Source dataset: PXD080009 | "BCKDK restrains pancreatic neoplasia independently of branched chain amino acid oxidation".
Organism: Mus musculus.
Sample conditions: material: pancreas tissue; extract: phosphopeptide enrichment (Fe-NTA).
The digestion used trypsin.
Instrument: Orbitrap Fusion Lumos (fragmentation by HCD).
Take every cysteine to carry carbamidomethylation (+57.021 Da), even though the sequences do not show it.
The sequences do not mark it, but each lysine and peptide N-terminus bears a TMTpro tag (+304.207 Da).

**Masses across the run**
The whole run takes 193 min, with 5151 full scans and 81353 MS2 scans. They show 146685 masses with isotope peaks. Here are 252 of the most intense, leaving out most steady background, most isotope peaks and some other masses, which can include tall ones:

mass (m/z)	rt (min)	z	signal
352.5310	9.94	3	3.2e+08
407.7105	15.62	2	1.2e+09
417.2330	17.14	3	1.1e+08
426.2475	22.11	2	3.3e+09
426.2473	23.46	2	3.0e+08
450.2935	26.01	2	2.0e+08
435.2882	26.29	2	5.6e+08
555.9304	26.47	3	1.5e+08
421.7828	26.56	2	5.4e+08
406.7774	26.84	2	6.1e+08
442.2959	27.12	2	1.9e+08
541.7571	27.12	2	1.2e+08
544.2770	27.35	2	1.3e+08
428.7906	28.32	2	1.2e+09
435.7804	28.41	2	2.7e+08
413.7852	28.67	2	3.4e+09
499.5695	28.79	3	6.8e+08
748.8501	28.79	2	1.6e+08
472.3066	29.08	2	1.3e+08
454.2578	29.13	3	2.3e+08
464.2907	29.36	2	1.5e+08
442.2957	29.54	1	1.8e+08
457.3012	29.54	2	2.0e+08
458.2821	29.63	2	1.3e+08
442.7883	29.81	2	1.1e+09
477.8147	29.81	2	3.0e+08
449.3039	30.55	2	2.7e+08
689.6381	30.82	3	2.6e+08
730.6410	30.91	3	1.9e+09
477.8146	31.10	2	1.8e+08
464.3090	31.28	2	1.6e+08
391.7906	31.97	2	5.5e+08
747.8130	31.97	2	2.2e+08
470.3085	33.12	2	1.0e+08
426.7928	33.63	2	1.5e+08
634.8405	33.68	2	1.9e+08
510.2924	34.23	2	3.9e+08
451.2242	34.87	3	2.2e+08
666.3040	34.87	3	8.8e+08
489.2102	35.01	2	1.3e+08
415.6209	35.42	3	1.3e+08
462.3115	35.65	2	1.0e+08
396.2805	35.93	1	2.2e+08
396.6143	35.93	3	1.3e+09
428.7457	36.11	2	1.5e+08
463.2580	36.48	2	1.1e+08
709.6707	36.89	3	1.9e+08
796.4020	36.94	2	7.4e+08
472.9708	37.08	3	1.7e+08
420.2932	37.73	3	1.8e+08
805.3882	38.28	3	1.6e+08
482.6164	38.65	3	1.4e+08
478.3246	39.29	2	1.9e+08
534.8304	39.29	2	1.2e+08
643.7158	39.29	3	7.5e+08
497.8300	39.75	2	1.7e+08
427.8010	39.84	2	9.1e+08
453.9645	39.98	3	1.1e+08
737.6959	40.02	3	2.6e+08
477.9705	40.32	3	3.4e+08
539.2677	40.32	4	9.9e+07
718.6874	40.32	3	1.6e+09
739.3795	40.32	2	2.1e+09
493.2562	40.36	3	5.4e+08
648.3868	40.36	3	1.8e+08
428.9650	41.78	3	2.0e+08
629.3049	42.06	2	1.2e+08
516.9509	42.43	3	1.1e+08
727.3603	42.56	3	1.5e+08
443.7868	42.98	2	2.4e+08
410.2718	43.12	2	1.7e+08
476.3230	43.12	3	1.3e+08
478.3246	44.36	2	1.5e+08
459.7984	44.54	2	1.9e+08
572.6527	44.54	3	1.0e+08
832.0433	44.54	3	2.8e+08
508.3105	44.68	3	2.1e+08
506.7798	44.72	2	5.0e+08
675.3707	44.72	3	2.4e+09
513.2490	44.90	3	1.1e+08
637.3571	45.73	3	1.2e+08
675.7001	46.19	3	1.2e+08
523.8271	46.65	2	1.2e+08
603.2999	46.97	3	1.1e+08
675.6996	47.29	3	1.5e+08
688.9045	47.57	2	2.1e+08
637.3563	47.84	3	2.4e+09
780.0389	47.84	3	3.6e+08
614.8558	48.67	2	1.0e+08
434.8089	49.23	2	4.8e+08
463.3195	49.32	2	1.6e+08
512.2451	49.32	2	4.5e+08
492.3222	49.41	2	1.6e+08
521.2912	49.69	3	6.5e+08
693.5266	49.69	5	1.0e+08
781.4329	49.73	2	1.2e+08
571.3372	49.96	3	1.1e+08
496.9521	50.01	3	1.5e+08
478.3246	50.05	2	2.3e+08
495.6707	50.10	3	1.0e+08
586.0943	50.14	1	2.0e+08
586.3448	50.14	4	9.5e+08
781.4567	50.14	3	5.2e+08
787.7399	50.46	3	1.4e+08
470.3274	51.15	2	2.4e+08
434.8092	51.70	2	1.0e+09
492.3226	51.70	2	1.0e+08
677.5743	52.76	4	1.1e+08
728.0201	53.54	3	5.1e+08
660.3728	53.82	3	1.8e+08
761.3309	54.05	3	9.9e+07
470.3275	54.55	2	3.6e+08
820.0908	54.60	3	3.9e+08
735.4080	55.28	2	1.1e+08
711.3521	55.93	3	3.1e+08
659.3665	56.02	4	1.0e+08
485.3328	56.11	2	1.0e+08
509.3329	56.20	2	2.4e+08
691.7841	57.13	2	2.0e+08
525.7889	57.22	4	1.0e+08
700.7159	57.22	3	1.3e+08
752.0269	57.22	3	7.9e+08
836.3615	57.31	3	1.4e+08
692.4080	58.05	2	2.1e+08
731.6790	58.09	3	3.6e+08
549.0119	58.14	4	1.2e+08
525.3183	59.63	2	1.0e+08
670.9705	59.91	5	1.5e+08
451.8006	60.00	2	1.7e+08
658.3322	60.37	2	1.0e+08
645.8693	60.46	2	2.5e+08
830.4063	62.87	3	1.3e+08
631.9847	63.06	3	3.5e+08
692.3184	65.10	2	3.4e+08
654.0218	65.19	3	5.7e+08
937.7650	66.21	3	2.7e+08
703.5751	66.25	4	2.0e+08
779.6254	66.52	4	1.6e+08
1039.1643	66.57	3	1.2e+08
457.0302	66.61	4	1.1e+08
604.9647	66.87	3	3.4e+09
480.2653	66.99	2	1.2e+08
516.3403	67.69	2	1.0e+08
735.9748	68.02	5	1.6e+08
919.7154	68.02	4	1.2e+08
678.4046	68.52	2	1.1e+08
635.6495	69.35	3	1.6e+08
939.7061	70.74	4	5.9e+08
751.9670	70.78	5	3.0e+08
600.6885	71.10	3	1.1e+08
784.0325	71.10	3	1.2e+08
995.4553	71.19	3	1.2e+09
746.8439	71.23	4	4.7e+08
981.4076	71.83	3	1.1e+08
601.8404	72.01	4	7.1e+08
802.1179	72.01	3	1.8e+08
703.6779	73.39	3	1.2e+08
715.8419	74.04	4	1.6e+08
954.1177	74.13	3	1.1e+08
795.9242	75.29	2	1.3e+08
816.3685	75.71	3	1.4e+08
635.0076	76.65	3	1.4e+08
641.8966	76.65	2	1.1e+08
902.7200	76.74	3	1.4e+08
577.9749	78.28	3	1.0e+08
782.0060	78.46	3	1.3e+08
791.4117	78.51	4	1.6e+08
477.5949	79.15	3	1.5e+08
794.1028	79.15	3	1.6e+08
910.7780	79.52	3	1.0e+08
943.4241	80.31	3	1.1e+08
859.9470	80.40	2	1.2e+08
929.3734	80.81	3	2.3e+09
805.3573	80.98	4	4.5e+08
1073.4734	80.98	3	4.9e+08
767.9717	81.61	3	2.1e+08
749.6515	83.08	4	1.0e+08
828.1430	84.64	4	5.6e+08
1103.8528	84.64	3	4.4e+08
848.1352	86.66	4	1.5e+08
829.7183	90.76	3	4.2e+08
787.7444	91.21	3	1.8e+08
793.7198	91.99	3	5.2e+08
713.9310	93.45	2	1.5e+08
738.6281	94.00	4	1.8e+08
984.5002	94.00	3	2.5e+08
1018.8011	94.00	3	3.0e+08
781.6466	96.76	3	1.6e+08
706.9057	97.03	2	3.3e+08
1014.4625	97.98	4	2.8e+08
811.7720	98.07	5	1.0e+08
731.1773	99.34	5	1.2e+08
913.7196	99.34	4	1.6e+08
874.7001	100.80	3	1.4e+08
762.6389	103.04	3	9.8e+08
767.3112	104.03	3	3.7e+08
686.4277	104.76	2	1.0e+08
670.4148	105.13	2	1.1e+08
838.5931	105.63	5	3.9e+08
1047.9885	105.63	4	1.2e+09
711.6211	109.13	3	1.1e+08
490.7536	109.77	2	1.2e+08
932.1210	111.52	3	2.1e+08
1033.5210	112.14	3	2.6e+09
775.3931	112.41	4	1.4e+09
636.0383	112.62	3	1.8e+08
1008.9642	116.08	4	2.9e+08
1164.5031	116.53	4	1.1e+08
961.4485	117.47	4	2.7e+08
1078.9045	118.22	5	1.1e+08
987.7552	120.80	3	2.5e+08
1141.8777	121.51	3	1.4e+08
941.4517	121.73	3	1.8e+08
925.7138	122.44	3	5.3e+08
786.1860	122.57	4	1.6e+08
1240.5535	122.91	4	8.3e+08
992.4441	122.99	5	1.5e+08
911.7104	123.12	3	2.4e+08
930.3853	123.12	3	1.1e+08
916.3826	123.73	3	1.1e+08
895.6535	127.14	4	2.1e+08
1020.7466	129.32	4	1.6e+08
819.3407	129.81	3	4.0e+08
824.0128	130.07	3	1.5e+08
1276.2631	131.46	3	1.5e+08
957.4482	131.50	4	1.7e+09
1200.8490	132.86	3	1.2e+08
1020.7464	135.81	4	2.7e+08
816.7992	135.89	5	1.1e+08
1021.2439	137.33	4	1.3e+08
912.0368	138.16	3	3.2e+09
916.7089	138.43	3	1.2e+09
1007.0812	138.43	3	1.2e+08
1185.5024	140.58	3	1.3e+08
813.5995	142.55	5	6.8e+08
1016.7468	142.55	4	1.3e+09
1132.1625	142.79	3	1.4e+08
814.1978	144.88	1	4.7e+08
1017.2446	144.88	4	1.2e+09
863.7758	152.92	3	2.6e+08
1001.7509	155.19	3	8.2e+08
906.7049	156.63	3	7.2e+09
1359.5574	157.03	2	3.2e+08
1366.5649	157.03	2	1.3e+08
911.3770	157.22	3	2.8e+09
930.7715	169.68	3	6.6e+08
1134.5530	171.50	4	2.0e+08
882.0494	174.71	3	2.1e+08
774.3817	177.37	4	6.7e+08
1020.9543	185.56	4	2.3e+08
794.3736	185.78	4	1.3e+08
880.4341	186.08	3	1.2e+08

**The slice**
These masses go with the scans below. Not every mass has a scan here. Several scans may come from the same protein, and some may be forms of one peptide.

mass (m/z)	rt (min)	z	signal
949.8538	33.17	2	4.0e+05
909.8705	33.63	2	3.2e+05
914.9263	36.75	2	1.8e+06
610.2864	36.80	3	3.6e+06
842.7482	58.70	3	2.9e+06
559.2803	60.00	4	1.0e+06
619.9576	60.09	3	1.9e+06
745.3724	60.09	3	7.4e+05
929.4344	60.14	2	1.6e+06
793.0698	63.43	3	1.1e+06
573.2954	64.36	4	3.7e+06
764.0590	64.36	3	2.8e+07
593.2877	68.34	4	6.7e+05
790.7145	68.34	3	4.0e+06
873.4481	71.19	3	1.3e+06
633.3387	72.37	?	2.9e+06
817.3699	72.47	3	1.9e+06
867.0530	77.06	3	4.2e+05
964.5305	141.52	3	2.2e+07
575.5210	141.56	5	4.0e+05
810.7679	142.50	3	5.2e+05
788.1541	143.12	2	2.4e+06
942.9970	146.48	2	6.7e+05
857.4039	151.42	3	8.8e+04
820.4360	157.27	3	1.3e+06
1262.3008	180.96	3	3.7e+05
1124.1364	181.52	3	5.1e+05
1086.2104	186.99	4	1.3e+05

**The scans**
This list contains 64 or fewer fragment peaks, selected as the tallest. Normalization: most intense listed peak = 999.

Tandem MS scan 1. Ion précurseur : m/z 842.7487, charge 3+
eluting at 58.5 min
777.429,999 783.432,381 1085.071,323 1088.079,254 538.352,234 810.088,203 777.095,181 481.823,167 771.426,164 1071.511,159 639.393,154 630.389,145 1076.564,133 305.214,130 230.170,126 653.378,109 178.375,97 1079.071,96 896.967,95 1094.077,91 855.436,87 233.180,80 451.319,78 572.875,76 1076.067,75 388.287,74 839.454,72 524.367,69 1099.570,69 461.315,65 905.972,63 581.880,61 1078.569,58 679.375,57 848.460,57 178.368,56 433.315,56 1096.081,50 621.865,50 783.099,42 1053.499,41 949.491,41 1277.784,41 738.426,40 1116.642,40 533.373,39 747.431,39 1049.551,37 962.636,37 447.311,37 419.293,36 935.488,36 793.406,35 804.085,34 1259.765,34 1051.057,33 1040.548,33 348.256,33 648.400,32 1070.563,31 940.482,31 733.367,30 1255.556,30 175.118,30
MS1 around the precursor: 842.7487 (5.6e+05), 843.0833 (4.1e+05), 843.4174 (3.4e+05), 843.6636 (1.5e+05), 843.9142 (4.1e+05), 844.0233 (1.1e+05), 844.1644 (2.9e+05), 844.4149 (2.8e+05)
Likeliest peptide: RKS[Phospho]LSDS[Phospho]ESDDSK
Confidence: tentative, 55%
Other possibilities: RKS[Phospho]LSDSES[Phospho]DDSK (speculative, 35%); RKS[Phospho]LS[Phospho]DSESDDSK (speculative, 5%)
Protein: Chromobox protein homolog 3 (Cbx3, P23198)
Annotation for the first candidate:
305.214: cleaved tag
447.311: b2++
451.319: y1
461.315: b1
481.823: b3-H3PO4++
538.352: y2
581.880: b5-H3PO4++
621.865: b5-H2O++
639.393: b6-H3PO4++
653.378: y3
679.375: b6-H2O++
810.088: parent-H3PO4+++
855.436: y5
962.636: b3-H3PO4
1053.499: y7-H3PO4
1255.556: y9-H3PO4
1277.784: b6-H3PO4

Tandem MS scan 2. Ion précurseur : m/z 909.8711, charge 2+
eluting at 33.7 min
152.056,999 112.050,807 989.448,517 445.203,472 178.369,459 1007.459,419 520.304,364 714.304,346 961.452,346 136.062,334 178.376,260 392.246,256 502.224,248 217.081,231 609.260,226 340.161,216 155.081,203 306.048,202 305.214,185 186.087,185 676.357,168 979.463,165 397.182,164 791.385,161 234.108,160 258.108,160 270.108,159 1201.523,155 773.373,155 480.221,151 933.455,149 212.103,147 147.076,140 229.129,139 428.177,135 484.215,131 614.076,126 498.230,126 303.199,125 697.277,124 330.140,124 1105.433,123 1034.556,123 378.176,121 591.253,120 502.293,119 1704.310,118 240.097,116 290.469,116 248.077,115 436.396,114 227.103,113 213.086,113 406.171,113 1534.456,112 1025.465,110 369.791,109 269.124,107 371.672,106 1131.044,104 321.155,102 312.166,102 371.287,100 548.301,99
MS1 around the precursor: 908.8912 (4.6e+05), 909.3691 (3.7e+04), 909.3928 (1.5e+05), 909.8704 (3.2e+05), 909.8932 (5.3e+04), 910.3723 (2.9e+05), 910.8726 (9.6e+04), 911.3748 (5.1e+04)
Likeliest peptide: SQSSDS[Phospho]EPDGPGGQS
Confidence: speculative, 35%
Other possibilities: SQSS[Phospho]DSEPDGPGGQS (speculative, 35%); SQS[Phospho]SDSEPDGPGGQS (speculative, 20%)
Protein: Cytochrome b-245 chaperone 1 (Cybc1, Q3TYS2)
Annotation for the first candidate:
212.103: GPG internal
217.081: y2-NH3
234.108: y2
269.124: GPGG internal
270.108: PDG internal
305.214: cleaved tag
330.140: y4-H2O
340.161: PGGQ internal
392.246: b1
428.177: y5-NH3
445.203: y5
484.215: y6-H2O
502.224: y6
502.293: b2-H2O
520.304: b2
676.357: b4-H2O
697.277: y8-NH3
714.304: y8
791.385: b5-H2O
1007.459: b7-H3PO4
1105.433: b7

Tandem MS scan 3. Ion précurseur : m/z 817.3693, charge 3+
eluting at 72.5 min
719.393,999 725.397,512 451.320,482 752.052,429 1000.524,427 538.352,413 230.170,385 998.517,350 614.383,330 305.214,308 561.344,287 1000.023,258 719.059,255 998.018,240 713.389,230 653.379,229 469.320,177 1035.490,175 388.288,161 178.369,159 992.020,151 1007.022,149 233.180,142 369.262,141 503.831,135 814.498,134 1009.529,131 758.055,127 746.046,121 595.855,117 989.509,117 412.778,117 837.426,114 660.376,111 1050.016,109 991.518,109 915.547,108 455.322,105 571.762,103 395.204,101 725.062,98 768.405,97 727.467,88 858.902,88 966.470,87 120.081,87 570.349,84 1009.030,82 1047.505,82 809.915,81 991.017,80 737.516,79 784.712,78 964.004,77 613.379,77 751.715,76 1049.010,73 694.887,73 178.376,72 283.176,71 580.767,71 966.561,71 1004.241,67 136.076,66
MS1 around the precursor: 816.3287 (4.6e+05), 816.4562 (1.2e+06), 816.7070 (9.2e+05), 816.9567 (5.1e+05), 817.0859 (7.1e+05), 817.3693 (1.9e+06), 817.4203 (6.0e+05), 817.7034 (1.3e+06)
Likeliest peptide: KSLS[Phospho]DS[Phospho]ES[Phospho]DDSK
Confidence: firm, 99%
Protein: Chromobox protein homolog 3 (Cbx3, P23198)
Annotation:
305.214: cleaved tag
369.262: b1++
412.778: b2++
451.320: y1
469.320: b3++
503.831: b4-H3PO4++
538.352: y2
561.344: b5-H3PO4++
653.379: y3
737.516: b1
768.405: y4
784.712: parent-H3PO4+++
837.426: y5-H3PO4
966.470: y6-H3PO4

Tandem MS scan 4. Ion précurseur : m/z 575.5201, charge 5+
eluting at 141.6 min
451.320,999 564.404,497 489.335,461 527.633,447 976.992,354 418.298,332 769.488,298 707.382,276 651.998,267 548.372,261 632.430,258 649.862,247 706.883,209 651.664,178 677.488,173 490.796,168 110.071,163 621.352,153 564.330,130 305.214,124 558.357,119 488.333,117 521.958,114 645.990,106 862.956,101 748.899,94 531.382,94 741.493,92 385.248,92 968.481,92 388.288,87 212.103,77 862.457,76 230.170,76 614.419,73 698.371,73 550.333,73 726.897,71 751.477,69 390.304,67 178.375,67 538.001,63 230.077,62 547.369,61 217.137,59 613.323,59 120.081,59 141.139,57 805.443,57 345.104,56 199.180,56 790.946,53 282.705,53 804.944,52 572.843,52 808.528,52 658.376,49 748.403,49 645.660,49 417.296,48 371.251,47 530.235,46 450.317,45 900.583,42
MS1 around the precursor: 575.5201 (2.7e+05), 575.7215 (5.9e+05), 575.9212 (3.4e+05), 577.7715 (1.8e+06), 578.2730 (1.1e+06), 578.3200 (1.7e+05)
Likeliest peptide: IITHPNFNGNT[Dehydrated]LDNDIMLIK
Confidence: good, 90%
Protein: Trypsin (P00761, Sus scrofa), a common contaminant
Annotation:
110.071: H immonium
120.081: F immonium
212.103: PN internal
230.077: DN internal
282.705: y2++
305.214: cleaved tag
345.104: DND internal
385.248: b4++
390.304: a1
418.298: b1
451.320: y1
490.796: b6++
530.235: PNFNG internal
531.382: b2
564.330: b7++
564.404: y2
614.419: b3-H2O
621.352: b8++
632.430: b3
649.862: b9++
677.488: y3
698.371: b10-NH3++
706.883: b10++
707.382: b10++ 13C
741.493: a4
748.403: b11++
751.477: b4-H2O
769.488: b4
804.944: b12++
805.443: b12++ 13C
808.528: y4
862.457: b13++
862.956: b13++ 13C
968.481: b15-NH3++
976.992: b15++

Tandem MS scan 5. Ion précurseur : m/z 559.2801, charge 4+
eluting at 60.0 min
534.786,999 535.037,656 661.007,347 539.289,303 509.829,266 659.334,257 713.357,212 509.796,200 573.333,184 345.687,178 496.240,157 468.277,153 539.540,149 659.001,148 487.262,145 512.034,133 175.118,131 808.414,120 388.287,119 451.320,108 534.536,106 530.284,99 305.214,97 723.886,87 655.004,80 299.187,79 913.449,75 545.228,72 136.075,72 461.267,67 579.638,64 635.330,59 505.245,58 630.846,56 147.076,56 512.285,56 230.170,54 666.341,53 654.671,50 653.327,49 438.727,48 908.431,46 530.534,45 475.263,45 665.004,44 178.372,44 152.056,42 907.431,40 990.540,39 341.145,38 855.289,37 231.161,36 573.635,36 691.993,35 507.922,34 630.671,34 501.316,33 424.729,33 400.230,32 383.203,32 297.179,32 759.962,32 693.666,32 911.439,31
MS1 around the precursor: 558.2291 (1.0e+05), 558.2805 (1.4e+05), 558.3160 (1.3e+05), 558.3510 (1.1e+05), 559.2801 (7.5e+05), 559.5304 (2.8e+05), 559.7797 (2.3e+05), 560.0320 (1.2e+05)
Likeliest peptide: RCS[Phospho]WDKPESPQR
Confidence: firm, 99%
Protein: Rho GTPase-activating protein 24 (Arhgap24, Q8C4V1)
Annotation:
175.118: y1
231.161: b1++
305.214: cleaved tag
345.687: b3-H3PO4++
383.203: y3-NH3
400.230: y3
438.727: b4-H3PO4++
487.262: y4
496.240: b5-H3PO4++
507.922: b6+++
534.786: parent-H3PO4++++
535.037: parent-H3PO4++++ 13C
545.228: b5++
573.333: y7++
630.846: y8++
713.357: y6
723.886: y9++

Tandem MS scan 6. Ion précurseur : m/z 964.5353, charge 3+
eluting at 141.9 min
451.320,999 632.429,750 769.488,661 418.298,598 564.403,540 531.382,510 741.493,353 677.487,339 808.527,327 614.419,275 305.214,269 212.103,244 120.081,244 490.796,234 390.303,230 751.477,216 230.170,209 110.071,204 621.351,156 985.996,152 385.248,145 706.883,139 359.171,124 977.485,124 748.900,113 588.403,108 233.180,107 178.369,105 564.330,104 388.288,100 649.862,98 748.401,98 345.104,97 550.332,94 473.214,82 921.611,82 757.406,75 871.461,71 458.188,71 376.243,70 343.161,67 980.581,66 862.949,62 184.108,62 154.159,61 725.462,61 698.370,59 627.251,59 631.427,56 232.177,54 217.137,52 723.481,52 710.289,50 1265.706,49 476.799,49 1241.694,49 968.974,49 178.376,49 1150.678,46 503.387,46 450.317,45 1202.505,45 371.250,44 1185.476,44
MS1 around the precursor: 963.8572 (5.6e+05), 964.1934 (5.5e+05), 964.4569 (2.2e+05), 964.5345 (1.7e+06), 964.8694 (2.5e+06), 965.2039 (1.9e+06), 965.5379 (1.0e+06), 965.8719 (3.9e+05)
Against scan 4, the neutral mass is about 18.02 Da heavier. Shared peaks include that scan's b7++, b8++, b9++, b10++, y1, y2, y3 and y4. Moved by the same mass, divided by the ion's charge: scan 4's b11++ to 757.406, b13++ to 871.461, b15++ to 985.996.
Likeliest peptide: IITHPNFNGNTLDNDIMLIK
Confidence: firm, 99%
Protein: Trypsin (P00761, Sus scrofa), a common contaminant
Annotation:
110.071: H immonium
120.081: F immonium
184.108: PN-CO internal
212.103: PN internal
305.214: cleaved tag
343.161: LDN internal
345.104: DND internal
359.171: PNF internal
376.243: b4-H2O++
385.248: b4++
390.303: a1
418.298: b1
451.320: y1
458.188: LDND internal
473.214: PNFN internal
490.796: b6++
503.387: a2
531.382: b2
564.330: b7++
564.403: y2
614.419: b3-H2O
621.351: b8++
632.429: b3
649.862: b9++
677.487: y3
698.370: b10-NH3++
706.883: b10++
741.493: a4
748.401: b11-H2O++
748.900: b11-NH3++
751.477: b4-H2O
757.406: b11++
769.488: b4
808.527: y4
862.949: b13-NH3++
871.461: b13++
921.611: y5
977.485: b15-NH3++
980.581: b6
985.996: b15++
1150.678: y7
1241.694: b8
1265.706: y8

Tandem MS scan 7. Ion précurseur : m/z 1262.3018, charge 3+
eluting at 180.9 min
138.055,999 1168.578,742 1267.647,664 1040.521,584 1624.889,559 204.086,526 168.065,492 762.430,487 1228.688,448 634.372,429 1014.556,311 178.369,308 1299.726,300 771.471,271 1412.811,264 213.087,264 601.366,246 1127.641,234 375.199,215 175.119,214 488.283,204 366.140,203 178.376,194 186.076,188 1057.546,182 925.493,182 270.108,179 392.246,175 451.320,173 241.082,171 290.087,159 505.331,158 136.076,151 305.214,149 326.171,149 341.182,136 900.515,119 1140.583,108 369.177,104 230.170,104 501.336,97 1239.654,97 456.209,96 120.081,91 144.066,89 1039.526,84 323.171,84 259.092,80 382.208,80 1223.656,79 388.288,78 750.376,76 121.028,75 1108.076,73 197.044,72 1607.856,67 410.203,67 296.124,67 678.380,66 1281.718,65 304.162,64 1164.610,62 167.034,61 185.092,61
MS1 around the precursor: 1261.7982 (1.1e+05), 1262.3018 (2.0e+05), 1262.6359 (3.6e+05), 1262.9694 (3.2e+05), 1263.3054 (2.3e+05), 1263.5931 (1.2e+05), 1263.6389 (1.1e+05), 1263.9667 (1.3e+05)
Likeliest peptide: SLEQYDQVPDGVS[Phospho]GTSLPDLATLNEGILLAER
Confidence: tentative, 50%
Other possibilities: SLEQYDQVPDGVSGTS[Phospho]LPDLATLNEGILLAER (speculative, 30%); SLEQYDQVPDGVSGT[Phospho]SLPDLATLNEGILLAER (speculative, 20%)
Protein: Epidermal growth factor receptor substrate 15-like 1 (Eps15l1, Q60902)
Annotation for the first candidate:
136.076: Y immonium
175.119: y1
185.092: PD-CO internal
213.087: PD internal
270.108: PDG internal
304.162: y2
305.214: cleaved tag
326.171: LPD internal
369.177: VPDG internal
375.199: y3
392.246: b1
488.283: y4
505.331: b2
601.366: y5
634.372: b3
762.430: b4
771.471: y7
900.515: y8
925.493: b5
1014.556: y9
1040.521: b6
1127.641: y10
1140.583: a7
1168.578: b7
1228.688: y11
1239.654: a8
1267.647: b8
1281.718: y12-H2O
1299.726: y12
1412.811: y13
1607.856: y15-NH3
1624.889: y15

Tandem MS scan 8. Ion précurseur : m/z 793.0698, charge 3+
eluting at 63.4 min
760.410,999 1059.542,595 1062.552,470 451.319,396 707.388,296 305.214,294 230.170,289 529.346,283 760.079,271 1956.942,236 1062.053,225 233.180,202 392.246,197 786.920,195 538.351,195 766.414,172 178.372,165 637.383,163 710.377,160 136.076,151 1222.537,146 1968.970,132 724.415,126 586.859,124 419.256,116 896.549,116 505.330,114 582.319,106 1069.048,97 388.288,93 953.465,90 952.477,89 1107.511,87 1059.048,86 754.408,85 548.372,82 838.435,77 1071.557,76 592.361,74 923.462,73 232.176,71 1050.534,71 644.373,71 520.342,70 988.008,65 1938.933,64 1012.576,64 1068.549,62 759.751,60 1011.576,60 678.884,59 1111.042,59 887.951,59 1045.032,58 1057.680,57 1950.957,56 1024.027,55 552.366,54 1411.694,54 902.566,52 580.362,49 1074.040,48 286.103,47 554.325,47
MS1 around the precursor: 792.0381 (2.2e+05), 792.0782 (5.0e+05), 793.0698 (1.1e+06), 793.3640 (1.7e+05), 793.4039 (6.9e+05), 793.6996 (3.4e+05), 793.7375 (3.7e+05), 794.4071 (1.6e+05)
Likeliest peptide: SLSDSES[Phospho]DDSKSK
Confidence: firm, 98%
Protein: Chromobox protein homolog 3 (Cbx3, P23198)
Annotation:
305.214: cleaved tag
392.246: b1
451.319: y1
505.330: b2
520.342: y2-H2O
529.346: y4++
538.351: y2
586.859: y5++
592.361: b3
644.373: y6++
678.884: y7-H3PO4++
707.388: b4
760.410: parent-H3PO4+++
786.920: y9-H3PO4++
887.951: y11-H3PO4++
923.462: b6
1057.680: y4
1107.511: b8-H3PO4
1222.537: b9-H3PO4

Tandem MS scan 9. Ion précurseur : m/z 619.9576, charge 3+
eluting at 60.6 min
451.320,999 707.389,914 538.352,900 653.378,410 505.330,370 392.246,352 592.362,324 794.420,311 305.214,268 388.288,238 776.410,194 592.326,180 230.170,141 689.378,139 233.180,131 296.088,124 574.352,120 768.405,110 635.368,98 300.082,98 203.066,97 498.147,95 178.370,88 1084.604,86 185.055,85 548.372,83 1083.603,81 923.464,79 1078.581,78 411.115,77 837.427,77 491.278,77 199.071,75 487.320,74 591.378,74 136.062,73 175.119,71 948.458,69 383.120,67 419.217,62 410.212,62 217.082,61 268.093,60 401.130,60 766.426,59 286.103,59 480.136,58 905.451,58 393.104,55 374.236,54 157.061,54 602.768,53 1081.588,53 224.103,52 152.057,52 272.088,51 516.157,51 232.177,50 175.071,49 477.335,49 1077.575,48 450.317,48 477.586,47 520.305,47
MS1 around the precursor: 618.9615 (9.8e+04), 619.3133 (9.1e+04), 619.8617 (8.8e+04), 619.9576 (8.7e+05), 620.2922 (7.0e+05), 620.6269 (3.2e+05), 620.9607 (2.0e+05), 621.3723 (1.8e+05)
Relative to scan 8, the neutral mass is about 519.34 Da lighter. Recurring here: scan 8's b1, b2, b3, b4, b6, y1 and y2.
Likeliest peptide: SLSDSES[Phospho]DDSK
Confidence: firm, 99%
Protein: Chromobox protein homolog 3 (Cbx3, P23198)
Annotation:
175.071: SD-CO internal
185.055: SD-H2O internal
199.071: SE-H2O internal
203.066: SD internal
217.082: SE internal
305.214: cleaved tag
392.246: b1
419.217: y5-H3PO4++
451.320: y1
477.335: a2
487.320: b2-H2O
505.330: b2
538.352: y2
574.352: b3-H2O
592.362: b3
635.368: y3-H2O
653.378: y3
689.378: b4-H2O
707.389: b4
766.426: a5
768.405: y4
776.410: b5-H2O
794.420: b5
837.427: y5-H3PO4
905.451: b6-H2O
923.464: b6

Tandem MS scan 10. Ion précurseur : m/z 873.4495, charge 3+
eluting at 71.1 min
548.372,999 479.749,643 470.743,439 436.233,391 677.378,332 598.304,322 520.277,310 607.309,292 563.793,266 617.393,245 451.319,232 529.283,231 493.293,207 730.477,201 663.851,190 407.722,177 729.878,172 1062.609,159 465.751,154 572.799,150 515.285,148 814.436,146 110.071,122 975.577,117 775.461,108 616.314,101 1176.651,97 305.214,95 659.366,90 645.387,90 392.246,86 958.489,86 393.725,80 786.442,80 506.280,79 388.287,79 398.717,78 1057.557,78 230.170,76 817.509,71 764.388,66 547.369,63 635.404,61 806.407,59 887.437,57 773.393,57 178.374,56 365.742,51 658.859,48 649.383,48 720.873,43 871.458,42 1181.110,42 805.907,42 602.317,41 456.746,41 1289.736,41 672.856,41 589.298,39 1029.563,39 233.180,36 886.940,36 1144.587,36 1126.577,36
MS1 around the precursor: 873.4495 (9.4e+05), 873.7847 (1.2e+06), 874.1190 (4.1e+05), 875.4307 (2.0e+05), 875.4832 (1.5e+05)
Likeliest peptide: STPSHGSVSSLNSTGSLS[Phospho]PK
Confidence: fair, 80%
Other possibilities: STPSHGSVSSLNSTGS[Phospho]LSPK (speculative, 15%)
Protein: Epidermal growth factor receptor substrate 15-like 1 (Eps15l1, Q60902)
Annotation for the first candidate:
110.071: H immonium
305.214: cleaved tag
365.742: y4-H3PO4++
392.246: b1
398.717: b5-H2O++
407.722: b5++
436.233: b6++
451.319: y1
470.743: b7-H2O++
479.749: b7++
493.293: b2
520.277: b8-H2O++
529.283: b8++
548.372: y2
563.793: b9-H2O++
572.799: b9++
607.309: b10-H2O++
616.314: b10++
617.393: y3-H3PO4
649.383: a4
659.366: b4-H2O
663.851: b11-H2O++
672.856: b11++
677.378: b4
720.873: b12-H2O++
729.878: b12++
730.477: y4-H3PO4
764.388: b13-H2O++
773.393: b13++
786.442: a5
814.436: b5
817.509: y5-H3PO4
871.458: b6
886.940: b16-H2O++
887.437: b16-NH3++
958.489: b7
975.577: y7-H3PO4
1029.563: a8
1057.557: b8
1062.609: y8-H3PO4
1126.577: b9-H2O
1144.587: b9
1176.651: y9-H3PO4
1289.736: y10-H3PO4

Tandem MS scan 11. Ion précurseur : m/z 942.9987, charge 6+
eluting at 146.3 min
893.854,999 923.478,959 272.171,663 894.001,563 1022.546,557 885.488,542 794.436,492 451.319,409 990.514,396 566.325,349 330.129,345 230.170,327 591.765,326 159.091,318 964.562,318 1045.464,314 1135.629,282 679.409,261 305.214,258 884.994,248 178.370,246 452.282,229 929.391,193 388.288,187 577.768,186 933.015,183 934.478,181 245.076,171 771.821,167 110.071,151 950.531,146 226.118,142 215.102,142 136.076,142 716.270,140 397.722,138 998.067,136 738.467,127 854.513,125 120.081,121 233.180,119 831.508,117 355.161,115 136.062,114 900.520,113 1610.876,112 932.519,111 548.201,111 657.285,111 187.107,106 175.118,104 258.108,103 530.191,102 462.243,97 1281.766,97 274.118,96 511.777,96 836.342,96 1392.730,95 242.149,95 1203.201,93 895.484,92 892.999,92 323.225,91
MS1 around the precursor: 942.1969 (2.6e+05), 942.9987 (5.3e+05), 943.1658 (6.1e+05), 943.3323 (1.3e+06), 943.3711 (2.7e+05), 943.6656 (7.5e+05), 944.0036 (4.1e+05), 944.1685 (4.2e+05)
Likeliest peptide: FNIDEVLQEWEAEHGKDETNGPANQKPVKS[Phospho]PESSIK selected as M+1
Confidence: good, 85%
Protein: REST corepressor 1 (Rcor1, Q8CFE3)
Annotation:
110.071: H immonium
120.081: F immonium
159.091: W immonium
226.118: GPA internal
305.214: cleaved tag
330.129: EAE internal
451.319: y1
452.282: b1
566.325: b2
679.409: b3
738.467: y4
794.436: b4
831.508: y10-H3PO4++
895.484: a5
923.478: b5
964.562: y6
1022.546: b6
1135.629: b7
1392.730: b9

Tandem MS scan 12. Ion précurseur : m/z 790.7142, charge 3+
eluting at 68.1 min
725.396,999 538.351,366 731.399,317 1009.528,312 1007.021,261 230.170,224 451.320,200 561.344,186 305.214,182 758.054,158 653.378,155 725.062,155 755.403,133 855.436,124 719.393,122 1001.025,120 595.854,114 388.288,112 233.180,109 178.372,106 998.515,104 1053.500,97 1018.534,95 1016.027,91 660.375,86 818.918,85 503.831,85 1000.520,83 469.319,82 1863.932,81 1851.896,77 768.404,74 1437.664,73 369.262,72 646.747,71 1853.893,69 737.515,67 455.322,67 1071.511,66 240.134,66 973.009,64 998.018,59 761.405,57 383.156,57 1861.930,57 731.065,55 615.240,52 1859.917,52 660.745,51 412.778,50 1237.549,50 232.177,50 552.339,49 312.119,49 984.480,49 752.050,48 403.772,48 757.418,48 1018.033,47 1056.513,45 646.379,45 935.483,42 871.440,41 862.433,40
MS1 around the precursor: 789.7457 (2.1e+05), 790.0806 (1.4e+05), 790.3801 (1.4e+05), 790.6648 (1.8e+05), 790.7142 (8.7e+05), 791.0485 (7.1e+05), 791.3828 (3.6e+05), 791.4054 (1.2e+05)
Against scan 3, this peptide measures about 79.97 Da lighter. Shared peaks include that scan's b1, b1++, b2++, b3++, y1, y2, y3 and y4.
Likeliest peptide: KSLS[Phospho]DS[Phospho]ESDDSK
Confidence: good, 95%
Protein: Chromobox protein homolog 3 (Cbx3, P23198)
Annotation:
305.214: cleaved tag
369.262: b1++
403.772: b2-H2O++
412.778: b2++
451.320: y1
469.319: b3++
503.831: b4-H3PO4++
538.351: y2
561.344: b5-H3PO4++
653.378: y3
737.515: b1
758.054: parent-H3PO4+++
768.404: y4
855.436: y5
984.480: y6
1053.500: y7-H3PO4

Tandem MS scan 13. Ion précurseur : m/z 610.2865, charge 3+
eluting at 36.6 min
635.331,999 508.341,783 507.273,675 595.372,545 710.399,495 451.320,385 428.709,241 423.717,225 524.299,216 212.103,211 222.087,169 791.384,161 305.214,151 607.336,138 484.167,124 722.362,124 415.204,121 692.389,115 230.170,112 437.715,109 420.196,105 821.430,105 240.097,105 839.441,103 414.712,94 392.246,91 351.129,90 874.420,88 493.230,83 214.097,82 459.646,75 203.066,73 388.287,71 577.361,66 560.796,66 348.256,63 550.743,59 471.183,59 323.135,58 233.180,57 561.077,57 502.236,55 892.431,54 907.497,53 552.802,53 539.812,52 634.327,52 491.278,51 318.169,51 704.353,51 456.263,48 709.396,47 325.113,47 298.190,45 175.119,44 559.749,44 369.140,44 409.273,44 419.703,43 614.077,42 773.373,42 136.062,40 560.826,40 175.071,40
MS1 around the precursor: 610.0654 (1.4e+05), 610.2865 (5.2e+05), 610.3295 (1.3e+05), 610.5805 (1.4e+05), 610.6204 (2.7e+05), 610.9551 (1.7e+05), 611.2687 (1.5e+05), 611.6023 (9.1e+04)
Likeliest peptide: SDQSS[Phospho]TEDSGK
Confidence: good, 90%
Annotation:
175.071: DS-CO internal
203.066: DS internal
298.190: y3++
305.214: cleaved tag
392.246: b1
451.320: y1
507.273: b2
508.341: y2
577.361: y3-H2O
595.372: y3
607.336: a3
635.331: b3
692.389: y4-H2O
704.353: b4-H2O
710.399: y4
722.362: b4
791.384: b5-H3PO4
821.430: y5-H2O
839.441: y5
892.431: b6-H3PO4

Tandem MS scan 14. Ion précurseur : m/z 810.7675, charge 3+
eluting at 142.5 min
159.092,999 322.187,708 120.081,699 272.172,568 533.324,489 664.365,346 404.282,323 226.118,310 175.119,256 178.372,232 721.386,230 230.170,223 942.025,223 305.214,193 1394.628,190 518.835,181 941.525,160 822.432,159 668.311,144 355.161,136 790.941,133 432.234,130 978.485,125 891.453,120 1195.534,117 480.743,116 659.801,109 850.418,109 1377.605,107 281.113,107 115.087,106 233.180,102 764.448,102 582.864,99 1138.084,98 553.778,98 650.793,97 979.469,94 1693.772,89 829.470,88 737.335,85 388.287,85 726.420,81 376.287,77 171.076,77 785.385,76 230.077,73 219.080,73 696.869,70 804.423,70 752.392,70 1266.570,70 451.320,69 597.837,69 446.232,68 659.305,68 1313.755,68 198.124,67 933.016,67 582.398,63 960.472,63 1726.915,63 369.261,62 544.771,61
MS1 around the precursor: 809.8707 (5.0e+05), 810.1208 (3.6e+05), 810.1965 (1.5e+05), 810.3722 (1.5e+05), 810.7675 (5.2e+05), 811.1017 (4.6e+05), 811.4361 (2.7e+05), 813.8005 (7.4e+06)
Likeliest peptide: KALDQASEEIWNDFR
Confidence: firm, 99%
Protein: Methionine aminopeptidase 2 (Metap2, O08663)
Annotation:
120.081: F immonium
159.092: W immonium
175.119: y1
305.214: cleaved tag
322.187: y2
369.261: b1++
518.835: b4++
582.864: b5++
726.420: b8++
737.335: y5
790.941: b9++
850.418: y6
979.469: y7
1195.534: y9
1266.570: y10
1377.605: y11-NH3
1394.628: y11
1693.772: y14

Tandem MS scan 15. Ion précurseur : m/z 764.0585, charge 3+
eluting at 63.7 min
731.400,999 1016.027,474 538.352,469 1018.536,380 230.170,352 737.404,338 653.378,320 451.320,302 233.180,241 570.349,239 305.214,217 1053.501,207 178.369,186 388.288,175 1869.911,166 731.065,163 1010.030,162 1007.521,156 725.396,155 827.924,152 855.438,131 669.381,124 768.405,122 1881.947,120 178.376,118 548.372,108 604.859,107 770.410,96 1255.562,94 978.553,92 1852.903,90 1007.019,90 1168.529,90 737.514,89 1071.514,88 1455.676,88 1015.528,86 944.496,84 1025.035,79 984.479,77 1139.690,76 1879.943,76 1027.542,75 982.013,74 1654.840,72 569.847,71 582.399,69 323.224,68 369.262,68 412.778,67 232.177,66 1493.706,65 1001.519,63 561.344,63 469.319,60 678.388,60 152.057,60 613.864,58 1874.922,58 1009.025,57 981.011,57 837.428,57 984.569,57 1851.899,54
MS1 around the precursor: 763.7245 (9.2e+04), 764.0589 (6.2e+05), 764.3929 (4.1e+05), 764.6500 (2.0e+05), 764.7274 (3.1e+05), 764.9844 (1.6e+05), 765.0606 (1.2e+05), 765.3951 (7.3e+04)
Compared with scan 12, this peptide measures about 79.97 Da lighter. The peaks in common include scan 12's b2++, b3++, y1, y2, y3, y4, y5 and y6.
Likeliest peptide: KSLSDS[Phospho]ESDDSK
Confidence: firm, 98%
Protein: Chromobox protein homolog 3 (Cbx3, P23198)
Annotation:
305.214: cleaved tag
369.262: b1++
412.778: b2++
451.320: y1
469.319: b3++
538.352: y2
561.344: b5-H2O++
570.349: b5++
604.859: b6-H3PO4++
653.378: y3
669.381: b7-H3PO4++
731.400: parent-H3PO4+++
737.514: b1
768.405: y4
770.410: b9-H3PO4++
827.924: b10-H3PO4++
837.428: y5-H2O
855.438: y5
984.479: y6
1053.501: y7-H3PO4
1139.690: b5
1168.529: y8-H3PO4
1255.562: y9-H3PO4
1455.676: y11-H3PO4
1654.840: b10-H3PO4

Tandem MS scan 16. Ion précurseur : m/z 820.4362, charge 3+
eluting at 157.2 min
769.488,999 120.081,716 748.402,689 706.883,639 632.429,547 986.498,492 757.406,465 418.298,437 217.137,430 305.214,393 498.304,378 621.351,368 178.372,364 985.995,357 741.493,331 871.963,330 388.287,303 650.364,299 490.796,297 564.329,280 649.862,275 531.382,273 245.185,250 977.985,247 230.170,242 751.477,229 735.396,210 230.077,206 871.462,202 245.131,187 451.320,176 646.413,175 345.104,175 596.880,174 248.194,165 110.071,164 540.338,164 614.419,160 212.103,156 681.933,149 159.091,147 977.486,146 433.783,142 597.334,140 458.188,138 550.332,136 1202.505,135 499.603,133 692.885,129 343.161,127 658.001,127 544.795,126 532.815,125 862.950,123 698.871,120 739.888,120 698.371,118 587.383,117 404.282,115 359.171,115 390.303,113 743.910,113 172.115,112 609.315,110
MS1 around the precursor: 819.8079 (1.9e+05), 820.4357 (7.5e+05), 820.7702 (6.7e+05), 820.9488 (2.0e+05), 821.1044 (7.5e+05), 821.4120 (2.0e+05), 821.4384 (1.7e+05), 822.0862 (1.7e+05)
Compared with scan 6, the neutral mass is about 432.30 Da lighter. The peaks in common include scan 6's b6++, b7++, b8++, b9++, b10++, b11++, b13++ and b15++. Moved by the same mass: that scan's y3 to 245.185 (y2 here).
Likeliest peptide: IITHPNFNGNTLDNDIMLI
Confidence: firm, 99%
Protein: Trypsin (P00761, Sus scrofa), a common contaminant
Annotation:
110.071: H immonium
120.081: F immonium
212.103: PN internal
217.137: IM-CO internal
230.077: DN internal
245.131: IM internal
245.185: y2
305.214: cleaved tag
343.161: LDN internal
345.104: DND internal
359.171: PNF internal
390.303: a1
418.298: b1
458.188: LDND internal
490.796: b6++
531.382: b2
564.329: b7++
614.419: b3-H2O
621.351: b8++
632.429: b3
649.862: b9++
650.364: b9++ 13C
698.371: b10-NH3++
698.871: b10-NH3++ 13C
706.883: b10++
741.493: a4
748.402: b11-H2O++
751.477: b4-H2O
757.406: b11++
769.488: b4
862.950: b13-NH3++
871.462: b13++
871.963: b13++ 13C
977.486: b15-NH3++
977.985: b15-NH3++ 13C
985.995: b15++
986.498: b15++ 13C

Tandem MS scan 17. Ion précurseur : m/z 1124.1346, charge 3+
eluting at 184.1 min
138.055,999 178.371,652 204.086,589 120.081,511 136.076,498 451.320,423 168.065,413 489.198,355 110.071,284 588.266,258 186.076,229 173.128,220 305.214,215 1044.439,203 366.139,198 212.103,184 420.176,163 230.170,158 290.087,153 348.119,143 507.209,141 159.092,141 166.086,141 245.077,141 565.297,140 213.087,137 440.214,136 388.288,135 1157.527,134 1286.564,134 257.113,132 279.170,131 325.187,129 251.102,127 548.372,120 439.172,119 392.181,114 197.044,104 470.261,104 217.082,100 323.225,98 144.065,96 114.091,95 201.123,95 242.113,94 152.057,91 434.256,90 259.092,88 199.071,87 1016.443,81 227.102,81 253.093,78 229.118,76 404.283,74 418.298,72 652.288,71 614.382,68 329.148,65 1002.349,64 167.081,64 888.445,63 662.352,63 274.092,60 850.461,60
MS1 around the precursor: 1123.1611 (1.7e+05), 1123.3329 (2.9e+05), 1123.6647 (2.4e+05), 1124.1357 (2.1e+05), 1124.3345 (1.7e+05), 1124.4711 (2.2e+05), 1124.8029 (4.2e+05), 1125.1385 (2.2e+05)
Likeliest peptide: unknown

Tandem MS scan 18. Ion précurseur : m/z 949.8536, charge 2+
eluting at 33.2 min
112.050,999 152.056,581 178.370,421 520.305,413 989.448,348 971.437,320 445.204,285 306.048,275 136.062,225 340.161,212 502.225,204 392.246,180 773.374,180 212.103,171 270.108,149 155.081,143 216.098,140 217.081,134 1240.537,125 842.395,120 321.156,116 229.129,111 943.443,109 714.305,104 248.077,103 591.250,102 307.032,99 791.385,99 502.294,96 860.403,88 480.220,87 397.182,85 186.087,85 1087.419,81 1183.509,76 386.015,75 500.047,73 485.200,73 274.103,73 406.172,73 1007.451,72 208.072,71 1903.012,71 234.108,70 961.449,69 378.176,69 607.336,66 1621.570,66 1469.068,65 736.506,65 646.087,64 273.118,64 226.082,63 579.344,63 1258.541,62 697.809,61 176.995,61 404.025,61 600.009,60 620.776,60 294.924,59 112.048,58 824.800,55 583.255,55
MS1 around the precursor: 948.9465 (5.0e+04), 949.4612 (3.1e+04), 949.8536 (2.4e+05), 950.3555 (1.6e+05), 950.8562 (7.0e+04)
Likeliest peptide: SQSS[Phospho]DS[Phospho]EPDGPGGQS
Confidence: firm, 98%
Protein: Cytochrome b-245 chaperone 1 (Cybc1, Q3TYS2)
Annotation:
212.103: GPG internal
216.098: y2-H2O
217.081: y2-NH3
234.108: y2
270.108: PDG internal
273.118: y3-H2O
274.103: y3-NH3
340.161: PGGQ internal
392.246: b1
445.204: y5
485.200: y6-NH3
502.225: y6
502.294: b2-H2O
520.305: b2
579.344: a3
607.336: b3
714.305: y8
791.385: b5-H3PO4
1087.419: b7-H3PO4

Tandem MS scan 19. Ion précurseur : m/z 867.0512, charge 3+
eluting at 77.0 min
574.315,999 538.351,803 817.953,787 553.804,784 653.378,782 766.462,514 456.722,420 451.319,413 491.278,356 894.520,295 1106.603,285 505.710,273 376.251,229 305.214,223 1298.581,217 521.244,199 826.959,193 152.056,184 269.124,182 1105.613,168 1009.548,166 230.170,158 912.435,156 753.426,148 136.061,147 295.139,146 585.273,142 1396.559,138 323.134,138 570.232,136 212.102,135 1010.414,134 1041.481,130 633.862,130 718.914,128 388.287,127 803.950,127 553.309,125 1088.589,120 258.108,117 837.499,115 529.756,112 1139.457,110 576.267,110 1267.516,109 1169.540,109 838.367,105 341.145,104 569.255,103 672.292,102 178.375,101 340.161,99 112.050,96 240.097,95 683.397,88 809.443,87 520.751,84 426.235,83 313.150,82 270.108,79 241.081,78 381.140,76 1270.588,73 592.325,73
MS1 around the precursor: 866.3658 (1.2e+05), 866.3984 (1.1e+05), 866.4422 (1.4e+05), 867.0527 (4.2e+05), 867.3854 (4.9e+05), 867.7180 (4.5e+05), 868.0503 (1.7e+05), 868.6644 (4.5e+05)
Likeliest peptide: ADT[Phospho]PS[Phospho]GDEQEPNGALDSK
Confidence: firm, 99%
Protein: SRSF protein kinase 1 (Srpk1, O70551)
Annotation:
212.102: PN internal
240.097: EQ-H2O internal
258.108: EQ internal
269.124: PNG internal
305.214: cleaved tag
323.134: EPN-H2O internal
340.161: PNGA internal
341.145: EPN internal
376.251: b1
451.319: y1
491.278: b2
538.351: y2
553.309: y8++
574.315: b3-H3PO4
653.378: y3
672.292: b3
766.462: y4
837.499: y5
838.367: b5-H3PO4
894.520: y6
1010.414: b7-H3PO4
1088.589: y8-NH3
1105.613: y8
1139.457: b8-H3PO4
1267.516: b9-H3PO4
1396.559: b10-H3PO4

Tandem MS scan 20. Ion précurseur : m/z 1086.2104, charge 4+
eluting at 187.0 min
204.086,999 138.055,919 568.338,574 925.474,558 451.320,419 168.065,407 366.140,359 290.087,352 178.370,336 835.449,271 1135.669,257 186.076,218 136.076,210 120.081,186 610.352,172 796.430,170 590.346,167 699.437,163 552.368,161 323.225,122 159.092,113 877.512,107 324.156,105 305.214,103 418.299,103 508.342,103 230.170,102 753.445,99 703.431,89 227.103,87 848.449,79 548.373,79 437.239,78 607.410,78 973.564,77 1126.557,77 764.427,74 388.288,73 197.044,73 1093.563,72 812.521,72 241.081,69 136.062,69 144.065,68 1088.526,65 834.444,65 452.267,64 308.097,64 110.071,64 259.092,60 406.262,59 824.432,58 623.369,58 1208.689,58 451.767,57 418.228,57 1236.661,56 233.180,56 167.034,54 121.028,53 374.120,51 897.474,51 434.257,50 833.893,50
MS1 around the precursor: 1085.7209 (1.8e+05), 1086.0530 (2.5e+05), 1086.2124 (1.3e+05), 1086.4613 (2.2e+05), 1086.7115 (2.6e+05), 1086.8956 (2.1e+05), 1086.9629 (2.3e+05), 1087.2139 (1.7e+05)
Likeliest peptide: TGFWEPAS[Phospho]S[Phospho]DEEDALS[Phospho]DDSMTDLYPPELFTK
Confidence: speculative, 15%
Other possibilities: TGFWEPAS[Phospho]S[Phospho]DEEDALSDDS[Phospho]MTDLYPPELFTK (speculative, 15%); TGFWEPAS[Phospho]SDEEDALS[Phospho]DDS[Phospho]MTDLYPPELFTK (speculative, 10%); TGFWEPASS[Phospho]DEEDALS[Phospho]DDS[Phospho]MTDLYPPELFTK (speculative, 5%)
Protein: Surfeit locus protein 2 (Surf2, P09926), if the peptide is right
Annotation for the first candidate:
120.081: F immonium
136.076: Y immonium
159.092: W immonium
305.214: cleaved tag
324.156: PPE internal
374.120: DEE internal
406.262: b1
437.239: PPEL internal
451.320: y1
552.368: y2
568.338: y7++
610.352: b3
699.437: y3
796.430: b4
812.521: y4
897.474: a5
925.474: b5
1093.563: b7
1135.669: y7

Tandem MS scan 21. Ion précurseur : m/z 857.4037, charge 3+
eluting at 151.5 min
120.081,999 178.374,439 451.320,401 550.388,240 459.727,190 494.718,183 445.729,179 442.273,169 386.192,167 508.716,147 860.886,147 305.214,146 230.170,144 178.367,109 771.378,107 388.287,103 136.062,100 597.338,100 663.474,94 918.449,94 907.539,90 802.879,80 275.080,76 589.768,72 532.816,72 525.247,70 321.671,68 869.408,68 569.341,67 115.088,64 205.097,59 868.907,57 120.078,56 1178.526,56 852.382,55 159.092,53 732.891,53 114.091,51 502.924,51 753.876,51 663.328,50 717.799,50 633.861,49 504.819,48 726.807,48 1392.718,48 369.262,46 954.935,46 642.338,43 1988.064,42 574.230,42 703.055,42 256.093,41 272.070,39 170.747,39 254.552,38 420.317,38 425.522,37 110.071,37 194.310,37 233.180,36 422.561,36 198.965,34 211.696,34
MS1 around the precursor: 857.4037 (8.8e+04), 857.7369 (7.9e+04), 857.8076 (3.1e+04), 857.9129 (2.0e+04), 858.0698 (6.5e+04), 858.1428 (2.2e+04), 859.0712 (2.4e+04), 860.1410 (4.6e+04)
Likeliest peptide: HMS[Phospho]EFMECNLDELVK
Confidence: firm, 99%
Protein: Proteasome subunit alpha type-1 (Psma1, Q9R1P4)
Annotation:
110.071: H immonium
120.081: F immonium
275.080: CN internal
305.214: cleaved tag
321.671: b3-H3PO4++
386.192: b4-H3PO4++
442.273: b1
451.320: y1
459.727: b5-H3PO4++
508.716: b5++
525.247: b6-H3PO4++
550.388: y2
574.230: b6++
589.768: b7-H3PO4++
642.338: b3-H3PO4
663.474: y3
726.807: b9-H3PO4++
771.378: b4-H3PO4
907.539: y5
918.449: b5-H3PO4
1178.526: b7-H3PO4

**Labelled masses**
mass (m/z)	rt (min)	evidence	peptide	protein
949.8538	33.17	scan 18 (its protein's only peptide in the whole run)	SQSS[Phospho]DS[Phospho]EPDGPGGQS	Cybc1 (rests on one peptide)
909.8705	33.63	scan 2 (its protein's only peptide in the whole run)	SQSSDS[Phospho]EPDGPGGQS (site uncertain)	Cybc1 (rests on one peptide)
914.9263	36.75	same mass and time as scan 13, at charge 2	SDQSS[Phospho]TEDSGK	-
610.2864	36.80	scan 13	SDQSS[Phospho]TEDSGK	-
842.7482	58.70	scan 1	RKS[Phospho]LSDS[Phospho]ESDDSK (site uncertain)	Cbx3
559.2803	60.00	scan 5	RCS[Phospho]WDKPESPQR	Arhgap24
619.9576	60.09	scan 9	SLSDSES[Phospho]DDSK	Cbx3
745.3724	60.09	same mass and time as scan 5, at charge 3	RCS[Phospho]WDKPESPQR	Arhgap24
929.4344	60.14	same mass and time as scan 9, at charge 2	SLSDSES[Phospho]DDSK	Cbx3
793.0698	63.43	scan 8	SLSDSES[Phospho]DDSKSK	Cbx3
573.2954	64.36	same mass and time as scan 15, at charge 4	KSLSDS[Phospho]ESDDSK	Cbx3
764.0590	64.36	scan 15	KSLSDS[Phospho]ESDDSK	Cbx3
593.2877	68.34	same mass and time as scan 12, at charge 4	KSLS[Phospho]DS[Phospho]ESDDSK	Cbx3
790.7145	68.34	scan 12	KSLS[Phospho]DS[Phospho]ESDDSK	Cbx3
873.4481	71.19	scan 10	STPSHGSVSSLNSTGSLS[Phospho]PK (site uncertain)	Eps15l1
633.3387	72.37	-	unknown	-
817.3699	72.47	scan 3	KSLS[Phospho]DS[Phospho]ES[Phospho]DDSK	Cbx3
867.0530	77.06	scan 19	ADT[Phospho]PS[Phospho]GDEQEPNGALDSK	Srpk1
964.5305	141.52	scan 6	IITHPNFNGNTLDNDIMLIK	Trypsin (P00761) of Sus scrofa, a contaminant
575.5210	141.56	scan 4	IITHPNFNGNT[Dehydrated]LDNDIMLIK	Trypsin (P00761) of Sus scrofa, a contaminant
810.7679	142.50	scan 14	KALDQASEEIWNDFR	Metap2
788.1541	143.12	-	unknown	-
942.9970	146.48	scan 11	FNIDEVLQEWEAEHGKDETNGPANQKPVKS[Phospho]PESSIK selected as M+1	Rcor1
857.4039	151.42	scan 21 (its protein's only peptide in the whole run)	HMS[Phospho]EFMECNLDELVK	Psma1 (rests on one peptide)
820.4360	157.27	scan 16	IITHPNFNGNTLDNDIMLI	Trypsin (P00761) of Sus scrofa, a contaminant
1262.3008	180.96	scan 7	SLEQYDQVPDGVS[Phospho]GTSLPDLATLNEGILLAER (site uncertain)	Eps15l1
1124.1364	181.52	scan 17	unknown	-
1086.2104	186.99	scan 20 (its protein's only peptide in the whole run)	TGFWEPAS[Phospho]S[Phospho]DEEDALS[Phospho]DDSMTDLYPPELFTK (only a guess)	Surf2, if the peptide is right (rests on one peptide)

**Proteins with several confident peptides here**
- Scans 1, 3, 8, 9, 12 and 15: 4 peptides of Chromobox protein homolog 3 (Cbx3, P23198). These scans cover residues 91-105 of its 183 residues.
- Scans 4, 6 and 16: 2 peptides of Trypsin (P00761, Sus scrofa), a common contaminant. These scans cover residues 78-97 of its 231 residues.
- Scans 7 and 10: 2 peptides of Epidermal growth factor receptor substrate 15-like 1 (Eps15l1, Q60902). These scans cover residues 238-257 and 558-589 of its 907 residues.